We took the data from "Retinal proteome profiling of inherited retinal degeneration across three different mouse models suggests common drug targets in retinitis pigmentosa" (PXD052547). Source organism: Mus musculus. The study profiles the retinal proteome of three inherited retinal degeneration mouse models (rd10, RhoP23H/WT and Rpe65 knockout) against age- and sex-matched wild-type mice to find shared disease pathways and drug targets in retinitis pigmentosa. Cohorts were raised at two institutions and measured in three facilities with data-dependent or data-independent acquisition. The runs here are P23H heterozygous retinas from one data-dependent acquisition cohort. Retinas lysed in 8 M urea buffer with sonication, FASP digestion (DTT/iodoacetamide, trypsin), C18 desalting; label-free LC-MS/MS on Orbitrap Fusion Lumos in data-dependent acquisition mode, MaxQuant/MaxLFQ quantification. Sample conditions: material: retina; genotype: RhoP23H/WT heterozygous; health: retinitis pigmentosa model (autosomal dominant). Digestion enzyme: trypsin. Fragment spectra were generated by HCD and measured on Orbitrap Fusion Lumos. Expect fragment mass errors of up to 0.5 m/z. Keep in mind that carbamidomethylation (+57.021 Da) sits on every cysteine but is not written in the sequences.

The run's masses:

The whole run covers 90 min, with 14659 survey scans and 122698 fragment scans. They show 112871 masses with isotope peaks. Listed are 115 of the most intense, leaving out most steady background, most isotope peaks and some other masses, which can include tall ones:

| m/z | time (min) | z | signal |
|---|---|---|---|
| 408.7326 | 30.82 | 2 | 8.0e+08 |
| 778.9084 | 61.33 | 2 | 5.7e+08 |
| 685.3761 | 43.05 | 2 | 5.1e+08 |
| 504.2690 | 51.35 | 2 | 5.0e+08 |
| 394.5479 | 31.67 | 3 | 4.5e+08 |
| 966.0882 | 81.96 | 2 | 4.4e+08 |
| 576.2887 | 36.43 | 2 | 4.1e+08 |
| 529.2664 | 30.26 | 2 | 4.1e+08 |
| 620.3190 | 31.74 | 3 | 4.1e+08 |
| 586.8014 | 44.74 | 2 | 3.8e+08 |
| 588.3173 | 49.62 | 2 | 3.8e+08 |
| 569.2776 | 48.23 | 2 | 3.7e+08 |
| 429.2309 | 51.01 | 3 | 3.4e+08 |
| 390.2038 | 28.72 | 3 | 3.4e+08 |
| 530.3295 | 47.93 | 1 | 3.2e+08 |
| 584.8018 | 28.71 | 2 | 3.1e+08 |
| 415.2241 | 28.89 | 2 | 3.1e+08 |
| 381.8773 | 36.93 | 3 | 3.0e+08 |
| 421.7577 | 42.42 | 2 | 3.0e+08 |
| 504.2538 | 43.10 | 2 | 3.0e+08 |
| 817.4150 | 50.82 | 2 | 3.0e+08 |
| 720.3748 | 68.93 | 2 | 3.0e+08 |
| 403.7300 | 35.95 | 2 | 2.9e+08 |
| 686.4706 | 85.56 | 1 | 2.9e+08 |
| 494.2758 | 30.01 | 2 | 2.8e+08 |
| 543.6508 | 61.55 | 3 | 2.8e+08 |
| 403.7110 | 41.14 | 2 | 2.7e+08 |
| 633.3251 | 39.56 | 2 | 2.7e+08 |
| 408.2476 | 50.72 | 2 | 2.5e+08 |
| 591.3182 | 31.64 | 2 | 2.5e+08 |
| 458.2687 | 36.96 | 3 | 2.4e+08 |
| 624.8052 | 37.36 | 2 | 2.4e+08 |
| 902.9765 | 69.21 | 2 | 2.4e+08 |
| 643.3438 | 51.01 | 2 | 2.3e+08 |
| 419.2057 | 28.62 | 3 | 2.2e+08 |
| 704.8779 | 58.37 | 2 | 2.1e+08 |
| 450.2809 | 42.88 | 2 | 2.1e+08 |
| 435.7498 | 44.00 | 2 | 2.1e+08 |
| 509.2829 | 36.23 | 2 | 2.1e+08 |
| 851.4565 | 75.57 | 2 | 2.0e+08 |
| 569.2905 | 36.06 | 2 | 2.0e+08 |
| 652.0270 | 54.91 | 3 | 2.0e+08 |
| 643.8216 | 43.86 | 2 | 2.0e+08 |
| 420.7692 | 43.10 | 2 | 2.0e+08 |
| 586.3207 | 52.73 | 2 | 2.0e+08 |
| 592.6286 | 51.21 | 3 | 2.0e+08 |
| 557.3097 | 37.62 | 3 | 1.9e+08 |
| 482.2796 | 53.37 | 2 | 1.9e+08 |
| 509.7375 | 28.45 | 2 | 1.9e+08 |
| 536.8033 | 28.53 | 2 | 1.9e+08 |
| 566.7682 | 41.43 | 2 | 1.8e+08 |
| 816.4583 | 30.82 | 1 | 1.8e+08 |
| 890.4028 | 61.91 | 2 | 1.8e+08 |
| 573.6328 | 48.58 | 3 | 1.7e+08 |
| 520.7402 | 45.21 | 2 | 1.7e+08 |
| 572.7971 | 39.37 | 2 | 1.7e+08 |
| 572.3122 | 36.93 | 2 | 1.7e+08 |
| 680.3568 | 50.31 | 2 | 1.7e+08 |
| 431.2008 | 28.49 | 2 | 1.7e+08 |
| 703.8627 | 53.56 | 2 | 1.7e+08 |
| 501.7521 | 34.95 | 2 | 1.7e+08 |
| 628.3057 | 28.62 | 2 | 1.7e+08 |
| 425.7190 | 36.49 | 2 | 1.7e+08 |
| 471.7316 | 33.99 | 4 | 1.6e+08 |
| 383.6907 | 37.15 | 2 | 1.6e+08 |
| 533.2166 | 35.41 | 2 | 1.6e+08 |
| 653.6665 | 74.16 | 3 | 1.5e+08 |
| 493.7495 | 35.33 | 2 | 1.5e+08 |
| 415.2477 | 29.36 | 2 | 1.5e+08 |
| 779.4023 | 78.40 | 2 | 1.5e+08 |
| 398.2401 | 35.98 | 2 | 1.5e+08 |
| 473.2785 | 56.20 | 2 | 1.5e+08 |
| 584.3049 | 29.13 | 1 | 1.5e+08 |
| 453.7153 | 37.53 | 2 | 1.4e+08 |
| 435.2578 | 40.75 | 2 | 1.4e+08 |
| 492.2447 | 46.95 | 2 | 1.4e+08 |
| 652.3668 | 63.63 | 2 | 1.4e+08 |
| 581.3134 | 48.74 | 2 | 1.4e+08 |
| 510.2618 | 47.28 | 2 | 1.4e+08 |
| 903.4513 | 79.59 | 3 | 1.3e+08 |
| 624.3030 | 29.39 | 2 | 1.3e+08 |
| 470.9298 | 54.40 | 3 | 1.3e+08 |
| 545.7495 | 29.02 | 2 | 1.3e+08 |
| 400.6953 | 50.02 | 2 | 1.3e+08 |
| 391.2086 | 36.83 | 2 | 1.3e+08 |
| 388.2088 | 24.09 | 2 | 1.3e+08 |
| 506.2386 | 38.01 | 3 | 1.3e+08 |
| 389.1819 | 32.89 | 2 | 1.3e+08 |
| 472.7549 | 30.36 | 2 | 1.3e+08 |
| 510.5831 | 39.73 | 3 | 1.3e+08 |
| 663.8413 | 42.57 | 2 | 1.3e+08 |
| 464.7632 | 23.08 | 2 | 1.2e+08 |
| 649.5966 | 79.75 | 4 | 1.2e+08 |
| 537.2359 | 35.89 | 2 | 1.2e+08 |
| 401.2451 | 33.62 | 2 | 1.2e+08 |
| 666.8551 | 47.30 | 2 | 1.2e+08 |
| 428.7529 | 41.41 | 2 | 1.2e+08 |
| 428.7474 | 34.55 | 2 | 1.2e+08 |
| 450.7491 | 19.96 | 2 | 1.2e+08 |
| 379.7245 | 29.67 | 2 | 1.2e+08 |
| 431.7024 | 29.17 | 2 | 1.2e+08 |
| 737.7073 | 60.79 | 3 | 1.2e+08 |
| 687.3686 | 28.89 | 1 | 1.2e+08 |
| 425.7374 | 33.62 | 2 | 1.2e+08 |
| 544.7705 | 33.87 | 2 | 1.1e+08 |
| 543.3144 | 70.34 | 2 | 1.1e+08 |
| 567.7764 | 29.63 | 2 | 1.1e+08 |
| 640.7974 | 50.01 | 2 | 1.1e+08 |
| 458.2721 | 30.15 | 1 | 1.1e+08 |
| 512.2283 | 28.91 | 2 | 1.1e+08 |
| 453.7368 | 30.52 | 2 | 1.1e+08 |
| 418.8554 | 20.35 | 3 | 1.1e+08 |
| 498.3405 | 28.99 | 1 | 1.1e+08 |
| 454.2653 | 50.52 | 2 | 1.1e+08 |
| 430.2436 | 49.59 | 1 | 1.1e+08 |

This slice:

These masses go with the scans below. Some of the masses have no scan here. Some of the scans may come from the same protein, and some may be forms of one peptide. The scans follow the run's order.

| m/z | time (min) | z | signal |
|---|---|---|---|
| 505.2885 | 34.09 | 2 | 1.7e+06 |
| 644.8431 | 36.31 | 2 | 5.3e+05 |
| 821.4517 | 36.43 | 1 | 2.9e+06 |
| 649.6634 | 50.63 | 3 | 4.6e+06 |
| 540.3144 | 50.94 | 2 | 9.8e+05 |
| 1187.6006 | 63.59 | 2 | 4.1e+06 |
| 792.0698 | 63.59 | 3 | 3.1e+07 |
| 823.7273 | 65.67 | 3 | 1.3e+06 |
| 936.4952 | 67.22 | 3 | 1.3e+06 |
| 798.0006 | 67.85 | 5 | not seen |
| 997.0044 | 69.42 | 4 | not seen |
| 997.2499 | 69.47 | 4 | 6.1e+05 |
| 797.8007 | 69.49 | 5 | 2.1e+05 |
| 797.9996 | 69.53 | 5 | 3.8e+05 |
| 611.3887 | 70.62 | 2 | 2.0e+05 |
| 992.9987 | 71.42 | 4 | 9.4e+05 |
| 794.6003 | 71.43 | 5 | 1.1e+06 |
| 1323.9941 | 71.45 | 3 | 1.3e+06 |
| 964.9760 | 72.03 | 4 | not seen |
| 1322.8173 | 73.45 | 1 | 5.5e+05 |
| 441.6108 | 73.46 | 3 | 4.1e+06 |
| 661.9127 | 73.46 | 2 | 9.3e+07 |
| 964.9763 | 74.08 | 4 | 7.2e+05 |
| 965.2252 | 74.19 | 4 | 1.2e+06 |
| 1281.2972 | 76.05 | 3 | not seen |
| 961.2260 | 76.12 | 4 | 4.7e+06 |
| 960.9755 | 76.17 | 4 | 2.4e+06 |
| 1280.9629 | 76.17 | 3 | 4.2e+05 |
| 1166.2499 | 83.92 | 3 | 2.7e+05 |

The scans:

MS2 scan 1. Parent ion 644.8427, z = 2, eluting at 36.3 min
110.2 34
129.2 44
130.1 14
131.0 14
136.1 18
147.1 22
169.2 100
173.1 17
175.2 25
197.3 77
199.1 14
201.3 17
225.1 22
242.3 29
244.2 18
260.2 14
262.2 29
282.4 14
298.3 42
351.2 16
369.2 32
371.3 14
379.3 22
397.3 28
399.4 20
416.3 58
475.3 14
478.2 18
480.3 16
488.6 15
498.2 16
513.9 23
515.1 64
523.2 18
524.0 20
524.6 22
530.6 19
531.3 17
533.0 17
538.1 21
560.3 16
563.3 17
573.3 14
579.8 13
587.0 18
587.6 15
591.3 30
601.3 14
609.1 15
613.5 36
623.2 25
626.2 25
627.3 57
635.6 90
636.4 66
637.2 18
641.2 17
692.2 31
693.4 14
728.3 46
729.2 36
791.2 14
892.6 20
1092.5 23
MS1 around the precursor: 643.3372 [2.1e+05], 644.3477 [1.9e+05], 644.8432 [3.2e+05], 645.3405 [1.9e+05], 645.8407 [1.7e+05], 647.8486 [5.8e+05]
Peaks accounted for: y_1+ +K (147.1), y_2+ +D (262.2), y_5+ +NNT (591.3), y_6+ +T (692.2), y_7+ +V (791.2), y_8+ +T (892.6), y_10+ +TV (1092.5), b_2+ +PV (197.3), b_3+ +T (298.3), b_4+ +V (397.3), b_5+ +T (498.2), y_1-H2O+ (129.2), y_2-H2O+ (244.2), y_5-H2O+ (573.3), b_4-H2O+ (379.3), b_5-H2O+ (480.3), a_2+ (169.2), precursor-H2O++ (635.6)
Proposed peptide: PVTVTVTNNTDK
Assignment confidence: very strong
From: S-arrestin (Sag, P20443)

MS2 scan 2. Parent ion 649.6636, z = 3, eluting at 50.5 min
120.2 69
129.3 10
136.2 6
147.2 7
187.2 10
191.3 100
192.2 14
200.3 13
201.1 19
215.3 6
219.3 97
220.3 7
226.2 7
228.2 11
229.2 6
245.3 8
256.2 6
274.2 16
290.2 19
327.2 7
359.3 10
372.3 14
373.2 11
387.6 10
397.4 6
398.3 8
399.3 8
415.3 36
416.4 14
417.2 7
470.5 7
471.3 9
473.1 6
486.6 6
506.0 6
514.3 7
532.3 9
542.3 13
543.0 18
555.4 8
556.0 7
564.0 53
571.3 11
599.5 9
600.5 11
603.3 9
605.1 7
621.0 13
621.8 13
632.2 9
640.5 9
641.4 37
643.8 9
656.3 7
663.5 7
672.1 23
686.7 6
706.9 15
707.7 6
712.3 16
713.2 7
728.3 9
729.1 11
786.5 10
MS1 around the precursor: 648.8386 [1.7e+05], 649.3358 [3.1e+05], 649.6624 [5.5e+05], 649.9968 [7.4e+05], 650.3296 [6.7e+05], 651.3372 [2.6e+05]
Peaks accounted for: y_1+ +K (147.2), y_3+ +PK[Carbamyl] (415.3), y_9++ (564.0), y_11++ +TD (672.1), y_12++ +I (728.3), b_2+ +AF (219.3), b_3+ +A (290.2), b_6+ +SDI (605.1), y_3-NH3+ (398.3), b_2-H2O+ (201.1), b_4-H2O+ (359.3), a_2+ (191.3), precursor-H2O+++ (643.8), Imm-F (120.2), y_3+ isotope (416.4)
Proposed peptide: AFASDITDPEEDKIPK[Carbamyl]K
Assignment confidence: moderate
Runners-up: AFASDITDPEEDK[Carbamyl]IPKK (very weak)
The peaks do not settle the modification site.
From: S-arrestin (Sag, P20443)

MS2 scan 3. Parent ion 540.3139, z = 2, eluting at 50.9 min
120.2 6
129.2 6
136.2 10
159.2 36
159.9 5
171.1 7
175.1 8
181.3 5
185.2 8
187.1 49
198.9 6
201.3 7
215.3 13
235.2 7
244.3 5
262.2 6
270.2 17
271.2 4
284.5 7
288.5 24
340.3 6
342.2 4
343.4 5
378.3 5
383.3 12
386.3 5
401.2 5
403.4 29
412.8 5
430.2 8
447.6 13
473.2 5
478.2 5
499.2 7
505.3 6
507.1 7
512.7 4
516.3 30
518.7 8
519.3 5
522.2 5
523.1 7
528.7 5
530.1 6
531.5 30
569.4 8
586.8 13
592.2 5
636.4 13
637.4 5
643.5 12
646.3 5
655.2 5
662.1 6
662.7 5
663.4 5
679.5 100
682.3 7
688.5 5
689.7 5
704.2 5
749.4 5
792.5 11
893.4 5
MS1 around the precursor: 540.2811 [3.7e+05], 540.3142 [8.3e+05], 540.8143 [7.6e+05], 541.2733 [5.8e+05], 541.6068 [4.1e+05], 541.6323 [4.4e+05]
Peaks accounted for: y_1+ +R (175.1), y_3+ +GK[Carbamyl] (403.4), y_4+ +L (516.3), y_5+ +Y (679.5), y_6+ +I (792.5), y_7+ +T (893.4), y_7++ (447.6), b_2+ +SV (187.1), b_4+ +TI (401.2), y_3-NH3+ (386.3), b_3-H2O+ (270.2), b_4-H2O+ (383.3), a_2+ (159.2), precursor-H2O++ (531.5), Imm-Y (136.2)
Proposed peptide: SVTIYLGK[Carbamyl]R
Assignment confidence: strong
From: S-arrestin (Sag, P20443)

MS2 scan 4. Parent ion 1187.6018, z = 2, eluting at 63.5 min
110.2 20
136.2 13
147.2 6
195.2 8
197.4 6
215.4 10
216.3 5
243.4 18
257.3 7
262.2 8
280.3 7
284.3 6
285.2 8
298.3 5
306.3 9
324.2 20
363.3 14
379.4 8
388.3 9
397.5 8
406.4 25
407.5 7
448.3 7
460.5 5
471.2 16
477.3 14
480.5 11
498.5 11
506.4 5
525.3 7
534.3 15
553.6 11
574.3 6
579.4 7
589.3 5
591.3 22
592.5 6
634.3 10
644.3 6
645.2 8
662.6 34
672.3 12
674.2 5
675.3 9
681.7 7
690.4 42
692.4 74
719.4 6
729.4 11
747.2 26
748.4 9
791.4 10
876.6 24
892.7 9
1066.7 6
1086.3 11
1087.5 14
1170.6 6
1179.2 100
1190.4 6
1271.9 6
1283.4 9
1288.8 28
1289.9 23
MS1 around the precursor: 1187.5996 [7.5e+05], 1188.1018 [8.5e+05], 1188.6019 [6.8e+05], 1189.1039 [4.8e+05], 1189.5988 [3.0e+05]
Compared with scan 1, this peptide measures about 1085.52 Da heavier. Recurring here: scan 1's y_1+, y_2+, y_5+, y_6+, y_7+ and y_8+.
Peaks accounted for: y_1+ +K (147.2), y_2+ +D (262.2), y_3+ +T (363.3), y_4+ +N (477.3), y_5+ +N (591.3), y_6+ +T (692.4), y_7+ +V (791.4), y_8+ +T (892.7), y_12+ (1288.8), y_12++ (645.2), y_19++ (1066.7), b_2+ +EI (243.4), b_3+ +Y (406.4), b_4+ +F (553.6), b_5+ +H (690.4), b_6+ +G (747.2), b_7+ +E (876.6), y_5-NH3+ (574.3), y_6-NH3+ (675.3), b_3-H2O+ (388.3), b_5-H2O+ (672.3), b_6-H2O+ (729.4), a_2+ (215.4), a_4+ (525.3), a_5+ (662.6), a_6+ (719.4), Imm-H (110.2), Imm-Y (136.2), b_3+ isotope (407.5), y_5+ isotope (592.5), y_12+ isotope (1289.9)
Proposed peptide: EIYFHGEPIPVTVTVTNNTDK
Assignment confidence: very strong
From: S-arrestin (Sag, P20443)

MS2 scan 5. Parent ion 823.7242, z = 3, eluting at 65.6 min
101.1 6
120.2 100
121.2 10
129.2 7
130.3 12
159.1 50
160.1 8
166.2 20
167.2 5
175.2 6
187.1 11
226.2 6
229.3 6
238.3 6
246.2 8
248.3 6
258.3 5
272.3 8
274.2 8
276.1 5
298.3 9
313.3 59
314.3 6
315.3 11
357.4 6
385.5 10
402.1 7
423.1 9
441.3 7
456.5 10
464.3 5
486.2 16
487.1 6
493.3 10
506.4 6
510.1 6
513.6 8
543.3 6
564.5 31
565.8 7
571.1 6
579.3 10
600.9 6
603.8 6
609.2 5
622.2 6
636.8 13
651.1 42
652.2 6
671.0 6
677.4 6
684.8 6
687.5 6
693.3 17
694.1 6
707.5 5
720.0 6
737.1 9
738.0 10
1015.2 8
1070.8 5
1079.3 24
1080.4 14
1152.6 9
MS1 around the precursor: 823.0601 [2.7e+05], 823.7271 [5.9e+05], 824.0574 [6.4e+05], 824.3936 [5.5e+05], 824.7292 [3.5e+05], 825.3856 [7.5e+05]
Peaks accounted for: y_1+ +F (166.2), y_2+ +F (313.3), y_3+ +Q (441.3), b_4+ (493.3), b_5+ +A (564.5), b_12++ (651.1), b_19++ (1015.2), b_20++ +Q (1079.3), a_1+ (101.1), b_21++ or y_10-NH3+ (1152.6), Imm-F (120.2), Imm-W (159.1)
Proposed peptide: KVQHAPPEMGPQPSAEASWQFF
Assignment confidence: strong
From: S-arrestin (Sag, P20443)

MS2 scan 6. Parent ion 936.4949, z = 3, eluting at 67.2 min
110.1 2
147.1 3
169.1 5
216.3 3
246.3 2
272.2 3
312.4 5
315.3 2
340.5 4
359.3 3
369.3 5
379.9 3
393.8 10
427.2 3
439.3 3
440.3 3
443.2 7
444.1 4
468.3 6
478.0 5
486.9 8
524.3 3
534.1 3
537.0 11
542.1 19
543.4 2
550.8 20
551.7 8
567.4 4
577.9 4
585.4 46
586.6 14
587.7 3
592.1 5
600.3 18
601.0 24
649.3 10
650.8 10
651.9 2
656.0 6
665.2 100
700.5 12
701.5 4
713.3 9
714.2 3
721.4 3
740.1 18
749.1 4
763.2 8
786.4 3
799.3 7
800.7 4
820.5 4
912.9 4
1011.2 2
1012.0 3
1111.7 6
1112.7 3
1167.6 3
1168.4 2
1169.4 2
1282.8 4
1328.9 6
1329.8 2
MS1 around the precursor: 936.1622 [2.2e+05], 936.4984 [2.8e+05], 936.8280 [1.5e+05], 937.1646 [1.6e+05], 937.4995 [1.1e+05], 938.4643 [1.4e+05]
Peaks accounted for: y_1+ +K (147.1), y_2+ +V (246.3), y_3+ +L (359.3), y_5+ +PE (585.4), y_6+ +D (700.5), y_12+ (1282.8), y_14++ +PV (740.1), y_19++ (1011.2), b_2+ +RD (272.2), b_5+ +YVD (649.3), b_6+ +H (786.4), b_6++ (393.8), b_7++ +V (443.2), b_8++ +S (486.9), b_9++ +Q (550.8), b_10++ +V (600.3), b_11++ +E (665.2), b_12++ +P (713.3), b_14++ +VD (820.5), b_20++ (1111.7), y_5-H2O+ (567.4), Imm-H (110.1), y_6+ isotope (701.5)
Proposed peptide: RDYVDHVSQVEPVDGVVLVDPELVK picked at isotope +1
Assignment confidence: strong
From: S-arrestin (Sag, P20443)

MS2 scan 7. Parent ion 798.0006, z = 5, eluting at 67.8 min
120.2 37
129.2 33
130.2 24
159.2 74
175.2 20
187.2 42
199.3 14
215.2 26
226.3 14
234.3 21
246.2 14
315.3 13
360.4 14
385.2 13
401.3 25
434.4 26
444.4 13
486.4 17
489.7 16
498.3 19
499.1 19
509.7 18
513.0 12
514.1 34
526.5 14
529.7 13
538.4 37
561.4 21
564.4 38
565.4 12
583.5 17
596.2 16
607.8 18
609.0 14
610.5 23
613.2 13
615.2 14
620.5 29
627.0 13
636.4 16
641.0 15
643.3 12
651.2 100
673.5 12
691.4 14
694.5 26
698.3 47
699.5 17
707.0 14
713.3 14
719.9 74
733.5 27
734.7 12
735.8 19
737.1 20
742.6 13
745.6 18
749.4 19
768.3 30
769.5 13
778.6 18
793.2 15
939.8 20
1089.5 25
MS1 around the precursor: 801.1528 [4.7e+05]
Peaks accounted for: y_2+ +SK (234.3), y_4+ +SL (434.4), y_6+ +SV (620.5), y_7+ +L (733.5), y_13++ (694.5), b_5+ (564.4), b_8++ +PPE (444.4), b_10++ +MG (538.4), b_13++ +PQP (699.5), b_15++ +SA (778.6), b_20+++ (719.9), y_1-H2O+ (129.2), b_12++ or y_12++ (651.2), Imm-F (120.2), Imm-W (159.2), b_5+ isotope (565.4)
Proposed peptide: KVQHAPPEMGPQPSAEASWQFFM[Oxidation]SDKPLNLSVSLSK picked at isotope +1
Assignment confidence: moderate
Runners-up: KVQHAPPEMGPQPSAEASWQFFM[Oxidation]SDKPLN[Deamidated]LSVSLSK (very weak)
From: S-arrestin (Sag, P20443)

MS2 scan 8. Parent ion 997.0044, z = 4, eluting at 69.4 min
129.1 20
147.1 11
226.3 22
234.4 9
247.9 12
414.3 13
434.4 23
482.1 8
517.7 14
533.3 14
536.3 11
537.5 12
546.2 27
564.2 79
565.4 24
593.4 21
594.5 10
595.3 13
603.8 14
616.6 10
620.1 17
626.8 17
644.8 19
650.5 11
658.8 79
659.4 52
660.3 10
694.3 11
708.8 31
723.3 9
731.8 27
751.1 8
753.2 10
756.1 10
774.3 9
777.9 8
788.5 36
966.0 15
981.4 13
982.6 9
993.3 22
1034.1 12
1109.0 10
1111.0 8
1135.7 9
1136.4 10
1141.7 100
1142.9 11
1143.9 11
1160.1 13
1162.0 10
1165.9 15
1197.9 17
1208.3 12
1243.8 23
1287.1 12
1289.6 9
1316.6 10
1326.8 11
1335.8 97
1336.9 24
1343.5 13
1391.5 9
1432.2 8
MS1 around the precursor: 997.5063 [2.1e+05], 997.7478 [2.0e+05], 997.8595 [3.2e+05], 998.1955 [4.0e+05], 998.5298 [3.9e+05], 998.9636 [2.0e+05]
Peaks accounted for: y_1+ +K (147.1), y_4+ +SLS (434.4), y_5+ +V (533.3), y_6+ +S (620.1), y_11++ (593.4), y_23++ (1287.1), y_30+++ (1109.0), y_31+++ +P (1141.7), b_5+ (564.2), b_9++ (517.7), b_12+ +GPQ (1316.6), b_12++ (658.8), b_21+++ (774.3), b_24++ +FMS (1343.5), y_1-H2O+ (129.1), a_5+ (536.3), b_10++ or b_5-H2O+ (546.2), b_5+ isotope (565.4)
Proposed peptide: KVQHAPPEM[Oxidation]GPQPSAEASWQFFMSDKPLNLSVSLSK
Assignment confidence: very strong
From: S-arrestin (Sag, P20443)

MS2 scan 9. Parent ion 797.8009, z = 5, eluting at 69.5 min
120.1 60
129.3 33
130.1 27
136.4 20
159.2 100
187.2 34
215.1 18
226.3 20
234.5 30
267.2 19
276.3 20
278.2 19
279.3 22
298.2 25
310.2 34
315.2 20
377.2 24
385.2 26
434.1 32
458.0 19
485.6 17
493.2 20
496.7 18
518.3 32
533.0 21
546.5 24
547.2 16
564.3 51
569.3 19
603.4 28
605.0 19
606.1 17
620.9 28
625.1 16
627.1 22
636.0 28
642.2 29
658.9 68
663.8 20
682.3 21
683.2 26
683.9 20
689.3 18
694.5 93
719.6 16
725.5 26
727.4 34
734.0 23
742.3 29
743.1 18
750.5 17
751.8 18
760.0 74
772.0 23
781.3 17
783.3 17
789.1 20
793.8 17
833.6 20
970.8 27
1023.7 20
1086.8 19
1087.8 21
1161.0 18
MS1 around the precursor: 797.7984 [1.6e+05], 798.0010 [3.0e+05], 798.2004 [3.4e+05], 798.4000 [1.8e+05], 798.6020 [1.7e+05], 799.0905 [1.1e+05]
Same neutral mass as scan 8, at another charge and at about the same time. Shared peaks include scan 8's b_5+, b_12++ and y_4+.
Peaks accounted for: y_4+ (434.1), y_5++ +V (267.2), y_13++ (694.5), y_14++ +M (760.0), y_15++ +F (833.6), b_4+ (493.2), b_5+ +A (564.3), b_12++ (658.9), b_20++ (1086.8), b_21++ +F (1161.0), b_5-NH3+ (547.2), Imm-F (120.1), Imm-W (159.2)
Proposed peptide: KVQHAPPEM[Oxidation]GPQPSAEASWQFFMSDKPLNLSVSLSK
Assignment confidence: strong
From: S-arrestin (Sag, P20443)

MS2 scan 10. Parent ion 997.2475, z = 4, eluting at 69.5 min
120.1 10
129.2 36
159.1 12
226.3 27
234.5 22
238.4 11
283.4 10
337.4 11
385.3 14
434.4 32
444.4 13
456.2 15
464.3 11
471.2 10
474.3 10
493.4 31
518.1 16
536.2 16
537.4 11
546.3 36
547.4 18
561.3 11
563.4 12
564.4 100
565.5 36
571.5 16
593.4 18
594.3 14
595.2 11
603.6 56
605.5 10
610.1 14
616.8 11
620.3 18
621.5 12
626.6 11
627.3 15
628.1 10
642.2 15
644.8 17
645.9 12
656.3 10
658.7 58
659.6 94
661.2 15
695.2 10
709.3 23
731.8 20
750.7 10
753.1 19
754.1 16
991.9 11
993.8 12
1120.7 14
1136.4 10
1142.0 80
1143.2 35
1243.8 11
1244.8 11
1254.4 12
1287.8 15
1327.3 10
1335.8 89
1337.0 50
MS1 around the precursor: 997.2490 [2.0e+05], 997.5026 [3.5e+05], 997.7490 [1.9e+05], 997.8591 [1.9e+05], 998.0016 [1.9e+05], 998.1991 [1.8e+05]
Peaks accounted for: y_2+ +SK (234.5), y_4+ +SL (434.4), y_6+ +SV (620.3), b_4+ (493.4), b_5+ +A (564.4), b_8++ +PPE (444.4), b_9++ +M[Oxidation] (518.1), y_1-H2O+ (129.2), b_10++ or b_5-H2O+ (546.3), Imm-F (120.1), Imm-W (159.1), b_5+ isotope (565.5)
Proposed peptide: KVQHAPPEM[Oxidation]GPQPSAEASWQFFMSDKPLNLSVSLSK picked at isotope +1
Assignment confidence: moderate
Runners-up: KVQHAPPEM[Oxidation]GPQPSAEASWQ[Deamidated]FFMSDKPLNLSVSLSK (very weak)
Deamidation and a 13C precursor both add about 1 Da.
From: S-arrestin (Sag, P20443), if the peptide is right

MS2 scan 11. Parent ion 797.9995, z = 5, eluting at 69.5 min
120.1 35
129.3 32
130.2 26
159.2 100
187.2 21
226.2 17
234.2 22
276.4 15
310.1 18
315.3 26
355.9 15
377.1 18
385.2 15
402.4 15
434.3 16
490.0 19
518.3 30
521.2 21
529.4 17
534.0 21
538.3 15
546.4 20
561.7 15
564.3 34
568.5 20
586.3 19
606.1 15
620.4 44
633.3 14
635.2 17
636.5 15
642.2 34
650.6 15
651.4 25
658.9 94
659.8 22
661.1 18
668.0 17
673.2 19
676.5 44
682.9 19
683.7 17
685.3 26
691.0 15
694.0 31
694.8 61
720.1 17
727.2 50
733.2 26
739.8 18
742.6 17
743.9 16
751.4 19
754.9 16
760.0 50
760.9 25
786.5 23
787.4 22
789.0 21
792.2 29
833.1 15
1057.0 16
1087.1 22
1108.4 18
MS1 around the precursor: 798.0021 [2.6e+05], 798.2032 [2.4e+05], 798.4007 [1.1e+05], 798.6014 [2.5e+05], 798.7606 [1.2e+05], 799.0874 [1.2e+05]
Peaks accounted for: y_2+ +SK (234.2), y_4+ +SL (434.3), y_6+ +SV (620.4), y_10++ (529.4), y_13++ +SDK (694.8), y_14++ +M (760.0), b_5+ (564.3), b_12++ (658.9), b_15++ +PSA (786.5), b_20++ (1087.1), b_5-H2O+ or b_10++ (546.4), Imm-F (120.1), Imm-W (159.2)
Proposed peptide: KVQHAPPEM[Oxidation]GPQPSAEASWQFFMSDKPLNLSVSLSK picked at isotope +1
Assignment confidence: moderate
Runners-up: KVQHAPPEM[Oxidation]GPQPSAEASWQFFMSDKPLN[Deamidated]LSVSLSK (very weak)
From: S-arrestin (Sag, P20443)

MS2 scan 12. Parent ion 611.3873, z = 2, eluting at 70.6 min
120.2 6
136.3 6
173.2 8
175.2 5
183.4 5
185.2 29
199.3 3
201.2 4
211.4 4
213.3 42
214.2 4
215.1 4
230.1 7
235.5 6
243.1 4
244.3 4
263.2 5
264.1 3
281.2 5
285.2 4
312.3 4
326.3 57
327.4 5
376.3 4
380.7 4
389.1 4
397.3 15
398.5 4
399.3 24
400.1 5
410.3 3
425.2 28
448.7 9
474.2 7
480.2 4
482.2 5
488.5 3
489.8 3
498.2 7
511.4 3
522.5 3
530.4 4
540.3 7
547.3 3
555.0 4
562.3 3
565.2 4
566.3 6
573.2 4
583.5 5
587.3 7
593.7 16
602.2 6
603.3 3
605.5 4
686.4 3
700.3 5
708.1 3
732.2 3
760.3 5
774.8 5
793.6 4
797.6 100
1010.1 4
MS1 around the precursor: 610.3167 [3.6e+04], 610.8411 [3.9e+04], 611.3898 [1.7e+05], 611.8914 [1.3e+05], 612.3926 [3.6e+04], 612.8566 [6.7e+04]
Peaks accounted for: y_1+ +R (175.2), y_4+ +ANN (474.2), y_5+ +L (587.3), y_6+ +L (700.3), y_7+ +P (797.6), y_7++ (399.3), y_8++ +V (448.7), b_2+ +LV (213.3), b_3+ +L (326.3), b_4+ +V (425.2), b_5+ +P (522.5), a_2+ (185.2), a_4+ (397.3)
Proposed peptide: LVLVPLLANNR
Assignment confidence: very strong
From: S-arrestin (Sag, P20443)

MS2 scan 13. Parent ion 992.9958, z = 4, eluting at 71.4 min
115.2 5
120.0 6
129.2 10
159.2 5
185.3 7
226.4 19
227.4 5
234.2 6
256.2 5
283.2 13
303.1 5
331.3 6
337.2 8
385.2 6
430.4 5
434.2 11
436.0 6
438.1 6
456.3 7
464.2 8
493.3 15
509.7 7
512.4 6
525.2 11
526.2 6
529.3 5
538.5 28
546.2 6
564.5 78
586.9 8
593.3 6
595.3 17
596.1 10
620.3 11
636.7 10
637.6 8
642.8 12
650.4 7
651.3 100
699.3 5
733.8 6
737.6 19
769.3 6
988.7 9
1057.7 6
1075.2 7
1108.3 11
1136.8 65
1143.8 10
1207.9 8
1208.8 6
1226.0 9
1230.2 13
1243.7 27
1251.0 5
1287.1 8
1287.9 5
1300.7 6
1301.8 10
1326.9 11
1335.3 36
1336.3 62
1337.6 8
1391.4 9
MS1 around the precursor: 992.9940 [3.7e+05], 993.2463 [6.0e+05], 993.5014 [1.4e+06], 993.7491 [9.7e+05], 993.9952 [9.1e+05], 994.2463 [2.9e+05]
Relative to scan 9, the neutral mass is about 16.01 Da lighter. The peaks in common include scan 9's b_4+, b_5+ and y_4+.
Peaks accounted for: y_2+ +SK (234.2), y_4+ +SL (434.2), y_6+ +SV (620.3), y_10+ (1057.7), y_11++ +K (593.3), y_21++ (1207.9), y_23++ +SA (1287.1), b_4+ (493.3), b_5+ +A (564.5), b_6++ +P (331.3), b_9++ +PEM (509.7), b_10++ +G (538.5), b_11++ +P (586.9), b_13++ +QP (699.3), b_22++ (1226.0), y_1-H2O+ (129.2), b_5-H2O+ (546.2), b_12++ or y_12++ (651.3), y_24++ or b_24++ (1335.3), precursor-H2O++++ (988.7), Imm-F (120.0), Imm-W (159.2)
Proposed peptide: KVQHAPPEMGPQPSAEASWQFFMSDKPLNLSVSLSK
Assignment confidence: strong
From: S-arrestin (Sag, P20443)

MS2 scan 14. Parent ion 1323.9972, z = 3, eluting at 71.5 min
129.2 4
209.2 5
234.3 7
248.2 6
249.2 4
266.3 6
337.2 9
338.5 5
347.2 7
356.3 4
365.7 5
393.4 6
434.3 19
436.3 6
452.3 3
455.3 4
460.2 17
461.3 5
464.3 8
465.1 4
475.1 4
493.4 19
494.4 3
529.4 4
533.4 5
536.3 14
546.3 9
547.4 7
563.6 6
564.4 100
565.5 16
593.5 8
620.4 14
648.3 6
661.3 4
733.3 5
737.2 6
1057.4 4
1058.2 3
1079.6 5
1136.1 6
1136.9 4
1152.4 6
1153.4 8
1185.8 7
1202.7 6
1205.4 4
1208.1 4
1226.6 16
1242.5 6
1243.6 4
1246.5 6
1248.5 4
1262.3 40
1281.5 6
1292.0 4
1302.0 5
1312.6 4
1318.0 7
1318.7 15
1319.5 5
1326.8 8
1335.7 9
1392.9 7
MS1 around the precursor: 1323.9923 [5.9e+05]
Against scan 13, the neutral mass is about 1.02 Da heavier. Shared peaks include that scan's b_4+, b_5+, y_2+, y_4+, y_6+, y_11++ and y_21++.
Peaks accounted for: y_2+ +SK (234.3), y_3+ +L (347.2), y_4+ +S (434.3), y_5+ +V (533.4), y_6+ +S (620.4), y_11+ (1185.8), y_11++ (593.5), y_21++ (1208.1), b_3+ +KVQ (356.3), b_4+ +H (493.4), b_5+ +A (564.4), b_6+ +P (661.3), b_20++ (1079.6), b_21++ +F (1153.4), b_22++ +F (1226.6), y_1-H2O+ (129.2), b_5-H2O+ (546.3), a_5+ (536.3), b_24-H2O++ or y_24-H2O++ (1326.8), b_24++ or y_24++ (1335.7), b_4+ isotope (494.4), b_5+ isotope (565.5)
Proposed peptide: KVQHAPPEMGPQPSAEASWQ[Deamidated]FFMSDKPLNLSVSLSK
Assignment confidence: moderate
Runners-up: KVQHAPPEMGPQPSAEASWQFFMSDKPLNLSVSLSK picked at isotope +1 (very weak); KVQHAPPEMGPQ[Deamidated]PSAEASWQFFMSDKPLNLSVSLSK (very weak)
From: S-arrestin (Sag, P20443)

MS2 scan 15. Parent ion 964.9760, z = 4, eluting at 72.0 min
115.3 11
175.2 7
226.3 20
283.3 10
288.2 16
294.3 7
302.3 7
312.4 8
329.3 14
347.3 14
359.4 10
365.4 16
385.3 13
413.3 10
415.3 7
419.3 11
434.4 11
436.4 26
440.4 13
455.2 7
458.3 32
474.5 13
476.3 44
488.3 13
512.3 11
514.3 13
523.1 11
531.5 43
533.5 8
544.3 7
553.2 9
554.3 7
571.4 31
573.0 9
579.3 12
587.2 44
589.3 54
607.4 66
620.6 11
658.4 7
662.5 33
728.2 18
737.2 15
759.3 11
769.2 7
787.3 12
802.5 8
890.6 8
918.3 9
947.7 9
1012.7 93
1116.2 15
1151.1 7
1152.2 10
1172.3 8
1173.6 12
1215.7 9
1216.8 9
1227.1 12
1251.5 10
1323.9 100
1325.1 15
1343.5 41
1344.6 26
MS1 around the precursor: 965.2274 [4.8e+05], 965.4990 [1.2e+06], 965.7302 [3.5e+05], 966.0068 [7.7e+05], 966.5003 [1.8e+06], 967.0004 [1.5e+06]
Relative to scan 9, the neutral mass is about 128.09 Da lighter. The peaks in common include that scan's y_4+. Moved by the same mass: that scan's b_4+ to 365.4 (b_3+ here), b_5+ to 436.4 (b_4+ here).
Peaks accounted for: y_3+ +LSK (347.3), y_4+ +S (434.4), y_6+ +SV (620.6), y_20++ (1151.1), y_21++ +E (1215.7), y_22++ +A (1251.5), y_24++ +PS (1343.5), b_3+ +VQH (365.4), b_4+ +A (436.4), b_7+ +PPE (759.3), b_8+ +M (890.6), b_9+ +G (947.7), b_9++ (474.5), b_10++ +P (523.1), b_11++ +Q (587.2), y_3-H2O+ (329.3), b_4-NH3+ (419.3)
Proposed peptide: VQHAPPEMGPQPSAEASWQFFM[Oxidation]SDKPLNLSVSLSK
Assignment confidence: strong
From: S-arrestin (Sag, P20443)

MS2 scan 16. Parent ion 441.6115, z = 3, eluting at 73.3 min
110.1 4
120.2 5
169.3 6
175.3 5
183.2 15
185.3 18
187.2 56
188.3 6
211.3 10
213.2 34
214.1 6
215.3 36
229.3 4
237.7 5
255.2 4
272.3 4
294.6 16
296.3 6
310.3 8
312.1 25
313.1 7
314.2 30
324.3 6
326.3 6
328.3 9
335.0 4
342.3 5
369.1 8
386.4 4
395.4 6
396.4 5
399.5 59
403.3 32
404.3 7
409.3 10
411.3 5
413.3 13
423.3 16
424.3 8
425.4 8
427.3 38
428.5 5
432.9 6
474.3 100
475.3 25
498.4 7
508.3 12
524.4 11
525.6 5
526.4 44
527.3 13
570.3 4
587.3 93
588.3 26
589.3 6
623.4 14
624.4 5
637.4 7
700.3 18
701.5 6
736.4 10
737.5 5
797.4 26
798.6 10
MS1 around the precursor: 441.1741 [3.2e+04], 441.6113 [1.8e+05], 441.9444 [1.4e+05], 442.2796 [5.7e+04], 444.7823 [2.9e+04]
Compared with scan 12, this peptide measures about 101.05 Da heavier. Shared peaks include scan 12's y_1+, y_4+, y_5+, y_6+, y_7+ and y_7++. Moved by the same mass: scan 12's b_2+ to 314.2 (b_3+ here), b_3+ to 427.3 (b_4+ here), b_4+ to 526.4 (b_5+ here), b_5+ to 623.4 (b_6+ here).
Peaks accounted for: y_1+ +R (175.3), y_3+ +NN (403.3), y_4+ +A (474.3), y_5+ +L (587.3), y_6+ +L (700.3), y_7+ +P (797.4), y_7++ (399.5), b_2+ +TL (215.3), b_3+ +V (314.2), b_4+ +L (427.3), b_5+ +V (526.4), b_6+ +P (623.4), b_6++ (312.1), b_7+ +L (736.4), y_5-NH3+ (570.3), b_3-H2O+ (296.3), b_4-H2O+ (409.3), b_5-H2O+ (508.3), a_2+ (187.2), y_3+ isotope (404.3), b_4+ isotope (428.5), y_4+ isotope (475.3), b_5+ isotope (527.3), y_5+ isotope (588.3), b_6+ isotope (624.4), y_6+ isotope (701.5), b_7+ isotope (737.5), y_7+ isotope (798.6)
Proposed peptide: TLVLVPLLANNR
Assignment confidence: very strong
From: S-arrestin (Sag, P20443)

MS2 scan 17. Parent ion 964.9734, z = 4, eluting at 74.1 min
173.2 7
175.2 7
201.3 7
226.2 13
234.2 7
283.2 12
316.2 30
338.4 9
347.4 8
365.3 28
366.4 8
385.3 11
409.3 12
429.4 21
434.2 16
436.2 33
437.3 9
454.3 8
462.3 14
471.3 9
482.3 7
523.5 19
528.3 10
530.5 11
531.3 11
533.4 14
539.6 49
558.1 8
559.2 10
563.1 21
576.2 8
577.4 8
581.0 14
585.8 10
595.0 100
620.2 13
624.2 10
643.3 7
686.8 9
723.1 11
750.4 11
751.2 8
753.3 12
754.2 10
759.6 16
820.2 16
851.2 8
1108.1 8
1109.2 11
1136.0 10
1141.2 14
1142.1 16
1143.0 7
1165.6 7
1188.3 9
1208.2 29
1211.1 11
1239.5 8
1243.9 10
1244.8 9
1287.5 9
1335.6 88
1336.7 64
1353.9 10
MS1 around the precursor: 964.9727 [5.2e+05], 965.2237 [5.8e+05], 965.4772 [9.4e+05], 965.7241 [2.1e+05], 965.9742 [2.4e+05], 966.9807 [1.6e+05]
Same precursor as scan 15, but 2 min later. A modification may sit on another residue here, which would move the fragments between the two sites. Recurring here: scan 15's b_3+, b_4+, y_3+, y_4+ and y_6+.
Peaks accounted for: y_2+ +SK (234.2), y_3+ +L (347.4), y_4+ +S (434.2), y_6+ +SV (620.2), y_24++ (1335.6), b_3+ +VQH (365.3), b_4+ +A (436.2), b_9++ (482.3), b_11++ +PQ (595.0), b_12++ +P (643.3), b_13++ +S (686.8), b_31+++ (1142.1), y_5+ or b_5+ (533.4), y_30+++ or b_30+++ (1109.2), b_3+ isotope (366.4), b_4+ isotope (437.3)
Proposed peptide: VQHAPPEM[Oxidation]GPQPSAEASWQFFMSDKPLNLSVSLSK
Assignment confidence: strong
From: S-arrestin (Sag, P20443)

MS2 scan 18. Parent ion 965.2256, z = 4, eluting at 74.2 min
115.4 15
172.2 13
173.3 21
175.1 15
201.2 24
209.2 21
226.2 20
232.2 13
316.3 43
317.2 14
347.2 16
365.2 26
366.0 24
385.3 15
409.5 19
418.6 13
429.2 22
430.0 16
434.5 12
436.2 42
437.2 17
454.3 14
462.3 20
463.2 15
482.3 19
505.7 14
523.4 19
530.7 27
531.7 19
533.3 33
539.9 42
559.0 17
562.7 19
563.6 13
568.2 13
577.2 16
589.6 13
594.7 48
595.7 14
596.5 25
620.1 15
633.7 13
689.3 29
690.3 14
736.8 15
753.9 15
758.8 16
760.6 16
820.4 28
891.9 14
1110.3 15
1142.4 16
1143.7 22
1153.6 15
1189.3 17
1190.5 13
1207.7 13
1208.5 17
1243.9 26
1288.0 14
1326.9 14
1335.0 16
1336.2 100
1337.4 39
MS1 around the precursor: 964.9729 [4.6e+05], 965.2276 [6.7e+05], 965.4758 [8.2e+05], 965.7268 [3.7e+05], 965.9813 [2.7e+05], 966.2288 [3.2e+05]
Peaks accounted for: y_3+ +LSK (347.2), y_4+ +S (434.5), y_6+ +SV (620.1), y_21++ (1207.7), b_3+ +VQH (365.2), b_4+ +A (436.2), b_9++ (482.3), b_10++ +P (530.7), b_11++ +Q (594.7), b_24++ (1336.2), y_5+ or b_5+ (533.3), b_4+ isotope (437.2)
Proposed peptide: VQHAPPEM[Oxidation]GPQPSAEASWQFFMSDKPLNLSVSLSK picked at isotope +1
Assignment confidence: moderate
Runners-up: VQHAPPEM[Oxidation]GPQPSAEASWQFFMSDKPLN[Deamidated]LSVSLSK (very weak)
From: S-arrestin (Sag, P20443), if the peptide is right

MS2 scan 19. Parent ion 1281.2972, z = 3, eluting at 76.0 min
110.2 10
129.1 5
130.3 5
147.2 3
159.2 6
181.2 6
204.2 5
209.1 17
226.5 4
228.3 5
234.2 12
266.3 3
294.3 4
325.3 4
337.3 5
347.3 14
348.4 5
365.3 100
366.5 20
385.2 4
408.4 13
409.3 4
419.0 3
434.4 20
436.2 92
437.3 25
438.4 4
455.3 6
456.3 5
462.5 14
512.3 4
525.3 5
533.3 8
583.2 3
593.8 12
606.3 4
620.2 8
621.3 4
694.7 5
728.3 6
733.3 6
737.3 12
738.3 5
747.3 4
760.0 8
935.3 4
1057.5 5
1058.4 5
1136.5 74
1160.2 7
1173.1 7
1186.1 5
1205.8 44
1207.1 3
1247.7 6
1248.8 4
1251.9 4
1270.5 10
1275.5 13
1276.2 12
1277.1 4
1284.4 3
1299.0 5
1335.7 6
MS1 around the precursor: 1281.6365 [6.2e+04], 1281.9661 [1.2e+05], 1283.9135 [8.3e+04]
Peaks accounted for: y_1+ +K (147.2), y_2+ +S (234.2), y_3+ +L (347.3), y_4+ +S (434.4), y_6+ +SV (620.2), y_11++ (593.8), y_14++ +MSD (760.0), b_2+ +VQ (228.3), b_3+ +H (365.3), b_4+ +A (436.2), y_1-H2O+ (129.1), a_3+ (337.3), a_4+ (408.4), Imm-H (110.2), Imm-W (159.2), b_3+ isotope (366.5), b_4+ isotope (437.3), y_6+ isotope (621.3)
Proposed peptide: VQHAPPEMGPQPSAEASWQFFMSDKPLNLSVSLSK picked at isotope +1
Assignment confidence: weak
Runners-up: VQHAPPEMGPQPSAEASWQ[Deamidated]FFMSDKPLNLSVSLSK (very weak); VQHAPPEMGPQPSAEASWQFFMSDKPLN[Deamidated]LSVSLSK (very weak); VQHAPPEMGPQ[Deamidated]PSAEASWQFFMSDKPLNLSVSLSK (very weak)
From: S-arrestin (Sag, P20443)

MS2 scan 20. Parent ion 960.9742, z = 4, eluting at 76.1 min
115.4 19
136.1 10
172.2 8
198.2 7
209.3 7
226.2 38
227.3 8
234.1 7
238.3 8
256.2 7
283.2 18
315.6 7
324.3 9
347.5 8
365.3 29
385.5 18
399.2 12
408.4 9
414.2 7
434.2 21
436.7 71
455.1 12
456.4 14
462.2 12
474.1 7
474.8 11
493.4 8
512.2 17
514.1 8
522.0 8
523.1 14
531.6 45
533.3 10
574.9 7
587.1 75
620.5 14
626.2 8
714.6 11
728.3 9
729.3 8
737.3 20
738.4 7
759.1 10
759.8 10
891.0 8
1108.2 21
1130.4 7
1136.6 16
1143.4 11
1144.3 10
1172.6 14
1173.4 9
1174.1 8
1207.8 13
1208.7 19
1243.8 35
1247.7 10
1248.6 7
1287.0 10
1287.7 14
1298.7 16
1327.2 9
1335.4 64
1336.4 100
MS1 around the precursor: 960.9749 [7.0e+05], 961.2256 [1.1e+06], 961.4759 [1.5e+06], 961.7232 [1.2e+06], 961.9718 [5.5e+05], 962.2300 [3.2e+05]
Compared with scan 17, the neutral mass is about 16.00 Da lighter. Shared peaks include that scan's b_3+, y_2+, y_4+, y_6+ and y_24++. Shifted by that mass, divided by the ion's charge: scan 17's b_11++ to 587.1.
Peaks accounted for: y_2+ +SK (234.1), y_4+ +SL (434.2), y_6+ +SV (620.5), y_20++ (1143.4), y_21++ +E (1207.8), y_23++ +SA (1287.0), y_24++ +P (1335.4), b_3+ +VQH (365.3), b_6++ +APP (315.6), b_10++ (523.1), b_11+ +Q (1172.6), b_11++ (587.1), b_14++ +PSA (714.6), a_4+ (408.4), b_5+ or y_5+ (533.3)
Proposed peptide: VQHAPPEMGPQPSAEASWQFFMSDKPLNLSVSLSK
Assignment confidence: very strong
From: S-arrestin (Sag, P20443)

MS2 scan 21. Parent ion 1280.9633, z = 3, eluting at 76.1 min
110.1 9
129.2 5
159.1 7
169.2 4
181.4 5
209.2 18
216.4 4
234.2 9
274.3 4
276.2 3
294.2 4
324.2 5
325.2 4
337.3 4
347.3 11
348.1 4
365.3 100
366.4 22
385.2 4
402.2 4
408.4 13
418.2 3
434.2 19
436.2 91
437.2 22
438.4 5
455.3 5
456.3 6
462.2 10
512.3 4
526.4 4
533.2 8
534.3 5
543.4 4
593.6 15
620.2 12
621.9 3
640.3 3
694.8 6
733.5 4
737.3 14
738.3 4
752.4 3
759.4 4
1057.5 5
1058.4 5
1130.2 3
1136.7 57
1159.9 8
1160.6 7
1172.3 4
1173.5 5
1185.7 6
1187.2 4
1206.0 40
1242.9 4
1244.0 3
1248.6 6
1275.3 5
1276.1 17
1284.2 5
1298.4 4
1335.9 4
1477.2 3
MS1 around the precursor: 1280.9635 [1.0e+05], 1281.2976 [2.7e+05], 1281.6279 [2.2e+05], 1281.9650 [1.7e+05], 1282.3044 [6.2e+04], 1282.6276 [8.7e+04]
The same neutral mass as scan 20, in a different charge state and at about the same time. Shared peaks include that scan's b_3+, b_11+, y_2+, y_4+ and y_6+.
Peaks accounted for: y_2+ +SK (234.2), y_3+ +L (347.3), y_4+ +S (434.2), y_6+ +SV (620.2), y_7+ +L (733.5), y_10+ +PLN (1057.5), y_11+ +K (1185.7), y_11++ (593.6), b_3+ +VQH (365.3), b_4+ +A (436.2), b_7+ +PPE (759.4), b_11+ (1172.3), b_31+++ (1136.7), b_4-H2O+ (418.2), a_3+ (337.3), Imm-H (110.1), Imm-W (159.1), b_3+ isotope (366.4), b_4+ isotope (437.2)
Proposed peptide: VQHAPPEMGPQPSAEASWQFFMSDKPLNLSVSLSK
Assignment confidence: strong
From: S-arrestin (Sag, P20443)

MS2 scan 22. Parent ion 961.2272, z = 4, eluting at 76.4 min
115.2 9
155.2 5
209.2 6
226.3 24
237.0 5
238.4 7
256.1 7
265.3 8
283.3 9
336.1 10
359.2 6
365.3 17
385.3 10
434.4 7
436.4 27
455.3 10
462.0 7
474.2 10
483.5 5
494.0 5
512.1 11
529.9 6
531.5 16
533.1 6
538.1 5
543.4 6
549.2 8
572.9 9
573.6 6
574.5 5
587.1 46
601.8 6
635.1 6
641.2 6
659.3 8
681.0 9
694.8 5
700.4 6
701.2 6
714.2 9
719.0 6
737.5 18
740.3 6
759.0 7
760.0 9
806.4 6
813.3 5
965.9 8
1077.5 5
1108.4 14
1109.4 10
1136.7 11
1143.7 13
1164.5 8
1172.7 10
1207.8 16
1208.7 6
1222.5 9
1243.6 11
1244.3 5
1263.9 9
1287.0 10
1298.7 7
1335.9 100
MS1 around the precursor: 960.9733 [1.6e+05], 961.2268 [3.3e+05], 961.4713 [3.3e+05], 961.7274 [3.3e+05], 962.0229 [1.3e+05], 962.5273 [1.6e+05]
Against scan 21, this peptide measures about 1.01 Da heavier. Shared peaks include scan 21's b_3+, b_4+, b_11+ and y_4+.
Peaks accounted for: y_4+ (434.4), y_10++ (529.9), y_19++ (1108.4), y_20++ +A (1143.7), y_22++ +AE (1243.6), y_23++ +S (1287.0), y_24++ +P (1335.9), y_31+++ (1136.7), b_3+ +VQH (365.3), b_4+ +A (436.4), b_9++ (474.2), b_11+ +PQ (1172.7), b_11++ (587.1)
Proposed peptide: VQHAPPEMGPQPSAEASWQFFMSDKPLN[Deamidated]LSVSLSK
Assignment confidence: moderate
Runners-up: VQHAPPEMGPQPSAEASWQ[Deamidated]FFMSDKPLNLSVSLSK (very weak)
The peaks do not settle the modification site.
From: S-arrestin (Sag, P20443), if the peptide is right

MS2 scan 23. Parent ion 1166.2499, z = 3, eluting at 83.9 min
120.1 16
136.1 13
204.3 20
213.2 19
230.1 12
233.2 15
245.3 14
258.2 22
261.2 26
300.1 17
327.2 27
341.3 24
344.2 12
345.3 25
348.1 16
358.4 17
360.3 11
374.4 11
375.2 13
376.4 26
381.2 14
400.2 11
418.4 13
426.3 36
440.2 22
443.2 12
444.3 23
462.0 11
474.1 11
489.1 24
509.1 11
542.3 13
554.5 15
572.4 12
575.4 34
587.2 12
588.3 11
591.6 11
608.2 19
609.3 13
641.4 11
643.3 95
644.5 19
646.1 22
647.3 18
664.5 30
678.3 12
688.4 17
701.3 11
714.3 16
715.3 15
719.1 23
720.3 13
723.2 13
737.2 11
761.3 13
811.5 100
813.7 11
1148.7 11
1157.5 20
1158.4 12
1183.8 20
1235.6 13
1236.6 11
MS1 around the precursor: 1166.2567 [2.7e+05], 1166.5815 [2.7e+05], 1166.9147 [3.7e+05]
Peaks accounted for: y_2+ +GK (204.3), y_4+ +DV (418.4), y_6+ +PQ (643.3), y_8+ +PA (811.5), y_11+ +MLQ (1183.8), b_6+ (664.5), b_20-H2O++ (1148.7), a_3+ (258.2), Imm-F (120.1), Imm-Y (136.1)
Proposed peptide: LGDNTYPFLLTFPDYLPCSVMLQPAPQDVGK
Assignment confidence: strong
From: S-arrestin (Sag, P20443)

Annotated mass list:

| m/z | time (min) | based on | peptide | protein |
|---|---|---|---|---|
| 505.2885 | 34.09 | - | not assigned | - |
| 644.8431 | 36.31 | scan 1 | PVTVTVTNNTDK | Sag |
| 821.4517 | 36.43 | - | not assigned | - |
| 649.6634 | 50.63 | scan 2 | AFASDITDPEEDKIPK[Carbamyl]K (site uncertain) | Sag |
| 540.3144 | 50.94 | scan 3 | SVTIYLGK[Carbamyl]R | Sag |
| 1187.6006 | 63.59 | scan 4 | EIYFHGEPIPVTVTVTNNTDK | Sag |
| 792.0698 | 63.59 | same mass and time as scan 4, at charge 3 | EIYFHGEPIPVTVTVTNNTDK | Sag |
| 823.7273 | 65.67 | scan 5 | KVQHAPPEMGPQPSAEASWQFF | Sag |
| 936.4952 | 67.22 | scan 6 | RDYVDHVSQVEPVDGVVLVDPELVK picked at isotope +1 | Sag |
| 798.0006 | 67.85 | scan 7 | KVQHAPPEMGPQPSAEASWQFFM[Oxidation]SDKPLNLSVSLSK picked at isotope +1 (modification uncertain) | Sag |
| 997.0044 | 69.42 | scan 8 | KVQHAPPEM[Oxidation]GPQPSAEASWQFFMSDKPLNLSVSLSK | Sag |
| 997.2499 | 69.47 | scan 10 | KVQHAPPEM[Oxidation]GPQPSAEASWQFFMSDKPLNLSVSLSK picked at isotope +1 (uncertain) | Sag, if the peptide is right |
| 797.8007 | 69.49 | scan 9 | KVQHAPPEM[Oxidation]GPQPSAEASWQFFMSDKPLNLSVSLSK | Sag |
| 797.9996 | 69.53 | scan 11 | KVQHAPPEM[Oxidation]GPQPSAEASWQFFMSDKPLNLSVSLSK picked at isotope +1 (modification uncertain) | Sag |
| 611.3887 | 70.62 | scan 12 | LVLVPLLANNR | Sag |
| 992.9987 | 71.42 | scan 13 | KVQHAPPEMGPQPSAEASWQFFMSDKPLNLSVSLSK | Sag |
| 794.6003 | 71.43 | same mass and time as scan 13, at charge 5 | KVQHAPPEMGPQPSAEASWQFFMSDKPLNLSVSLSK | Sag |
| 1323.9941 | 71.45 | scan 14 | KVQHAPPEMGPQPSAEASWQ[Deamidated]FFMSDKPLNLSVSLSK (modification uncertain) | Sag |
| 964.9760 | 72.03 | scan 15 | VQHAPPEMGPQPSAEASWQFFM[Oxidation]SDKPLNLSVSLSK | Sag |
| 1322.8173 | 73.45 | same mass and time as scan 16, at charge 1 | TLVLVPLLANNR | Sag |
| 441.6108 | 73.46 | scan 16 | TLVLVPLLANNR | Sag |
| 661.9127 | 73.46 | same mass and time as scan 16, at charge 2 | TLVLVPLLANNR | Sag |
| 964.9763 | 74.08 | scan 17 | VQHAPPEM[Oxidation]GPQPSAEASWQFFMSDKPLNLSVSLSK | Sag |
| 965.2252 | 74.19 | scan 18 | VQHAPPEM[Oxidation]GPQPSAEASWQFFMSDKPLNLSVSLSK picked at isotope +1 (uncertain) | Sag, if the peptide is right |
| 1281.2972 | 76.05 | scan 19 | VQHAPPEMGPQPSAEASWQFFMSDKPLNLSVSLSK picked at isotope +1 (modification uncertain) | Sag |
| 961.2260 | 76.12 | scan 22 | VQHAPPEMGPQPSAEASWQFFMSDKPLN[Deamidated]LSVSLSK (uncertain) | Sag, if the peptide is right |
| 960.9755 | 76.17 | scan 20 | VQHAPPEMGPQPSAEASWQFFMSDKPLNLSVSLSK | Sag |
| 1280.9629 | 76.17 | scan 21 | VQHAPPEMGPQPSAEASWQFFMSDKPLNLSVSLSK | Sag |
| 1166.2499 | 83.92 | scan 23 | LGDNTYPFLLTFPDYLPCSVMLQPAPQDVGK | Sag |

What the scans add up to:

- Scans 1, 2, 3, 4, 5, 6, 7, 8, 9, 11, 12, 13, 14, 15, 16, 17, 19, 20, 21 and 23: 11 peptides of S-arrestin (Sag, P20443). These scans cover residues 22-54, 112-142, 152-168, 177-233 and 278-289 of its 403 residues. Scans 10, 18 and 22 may belong here too.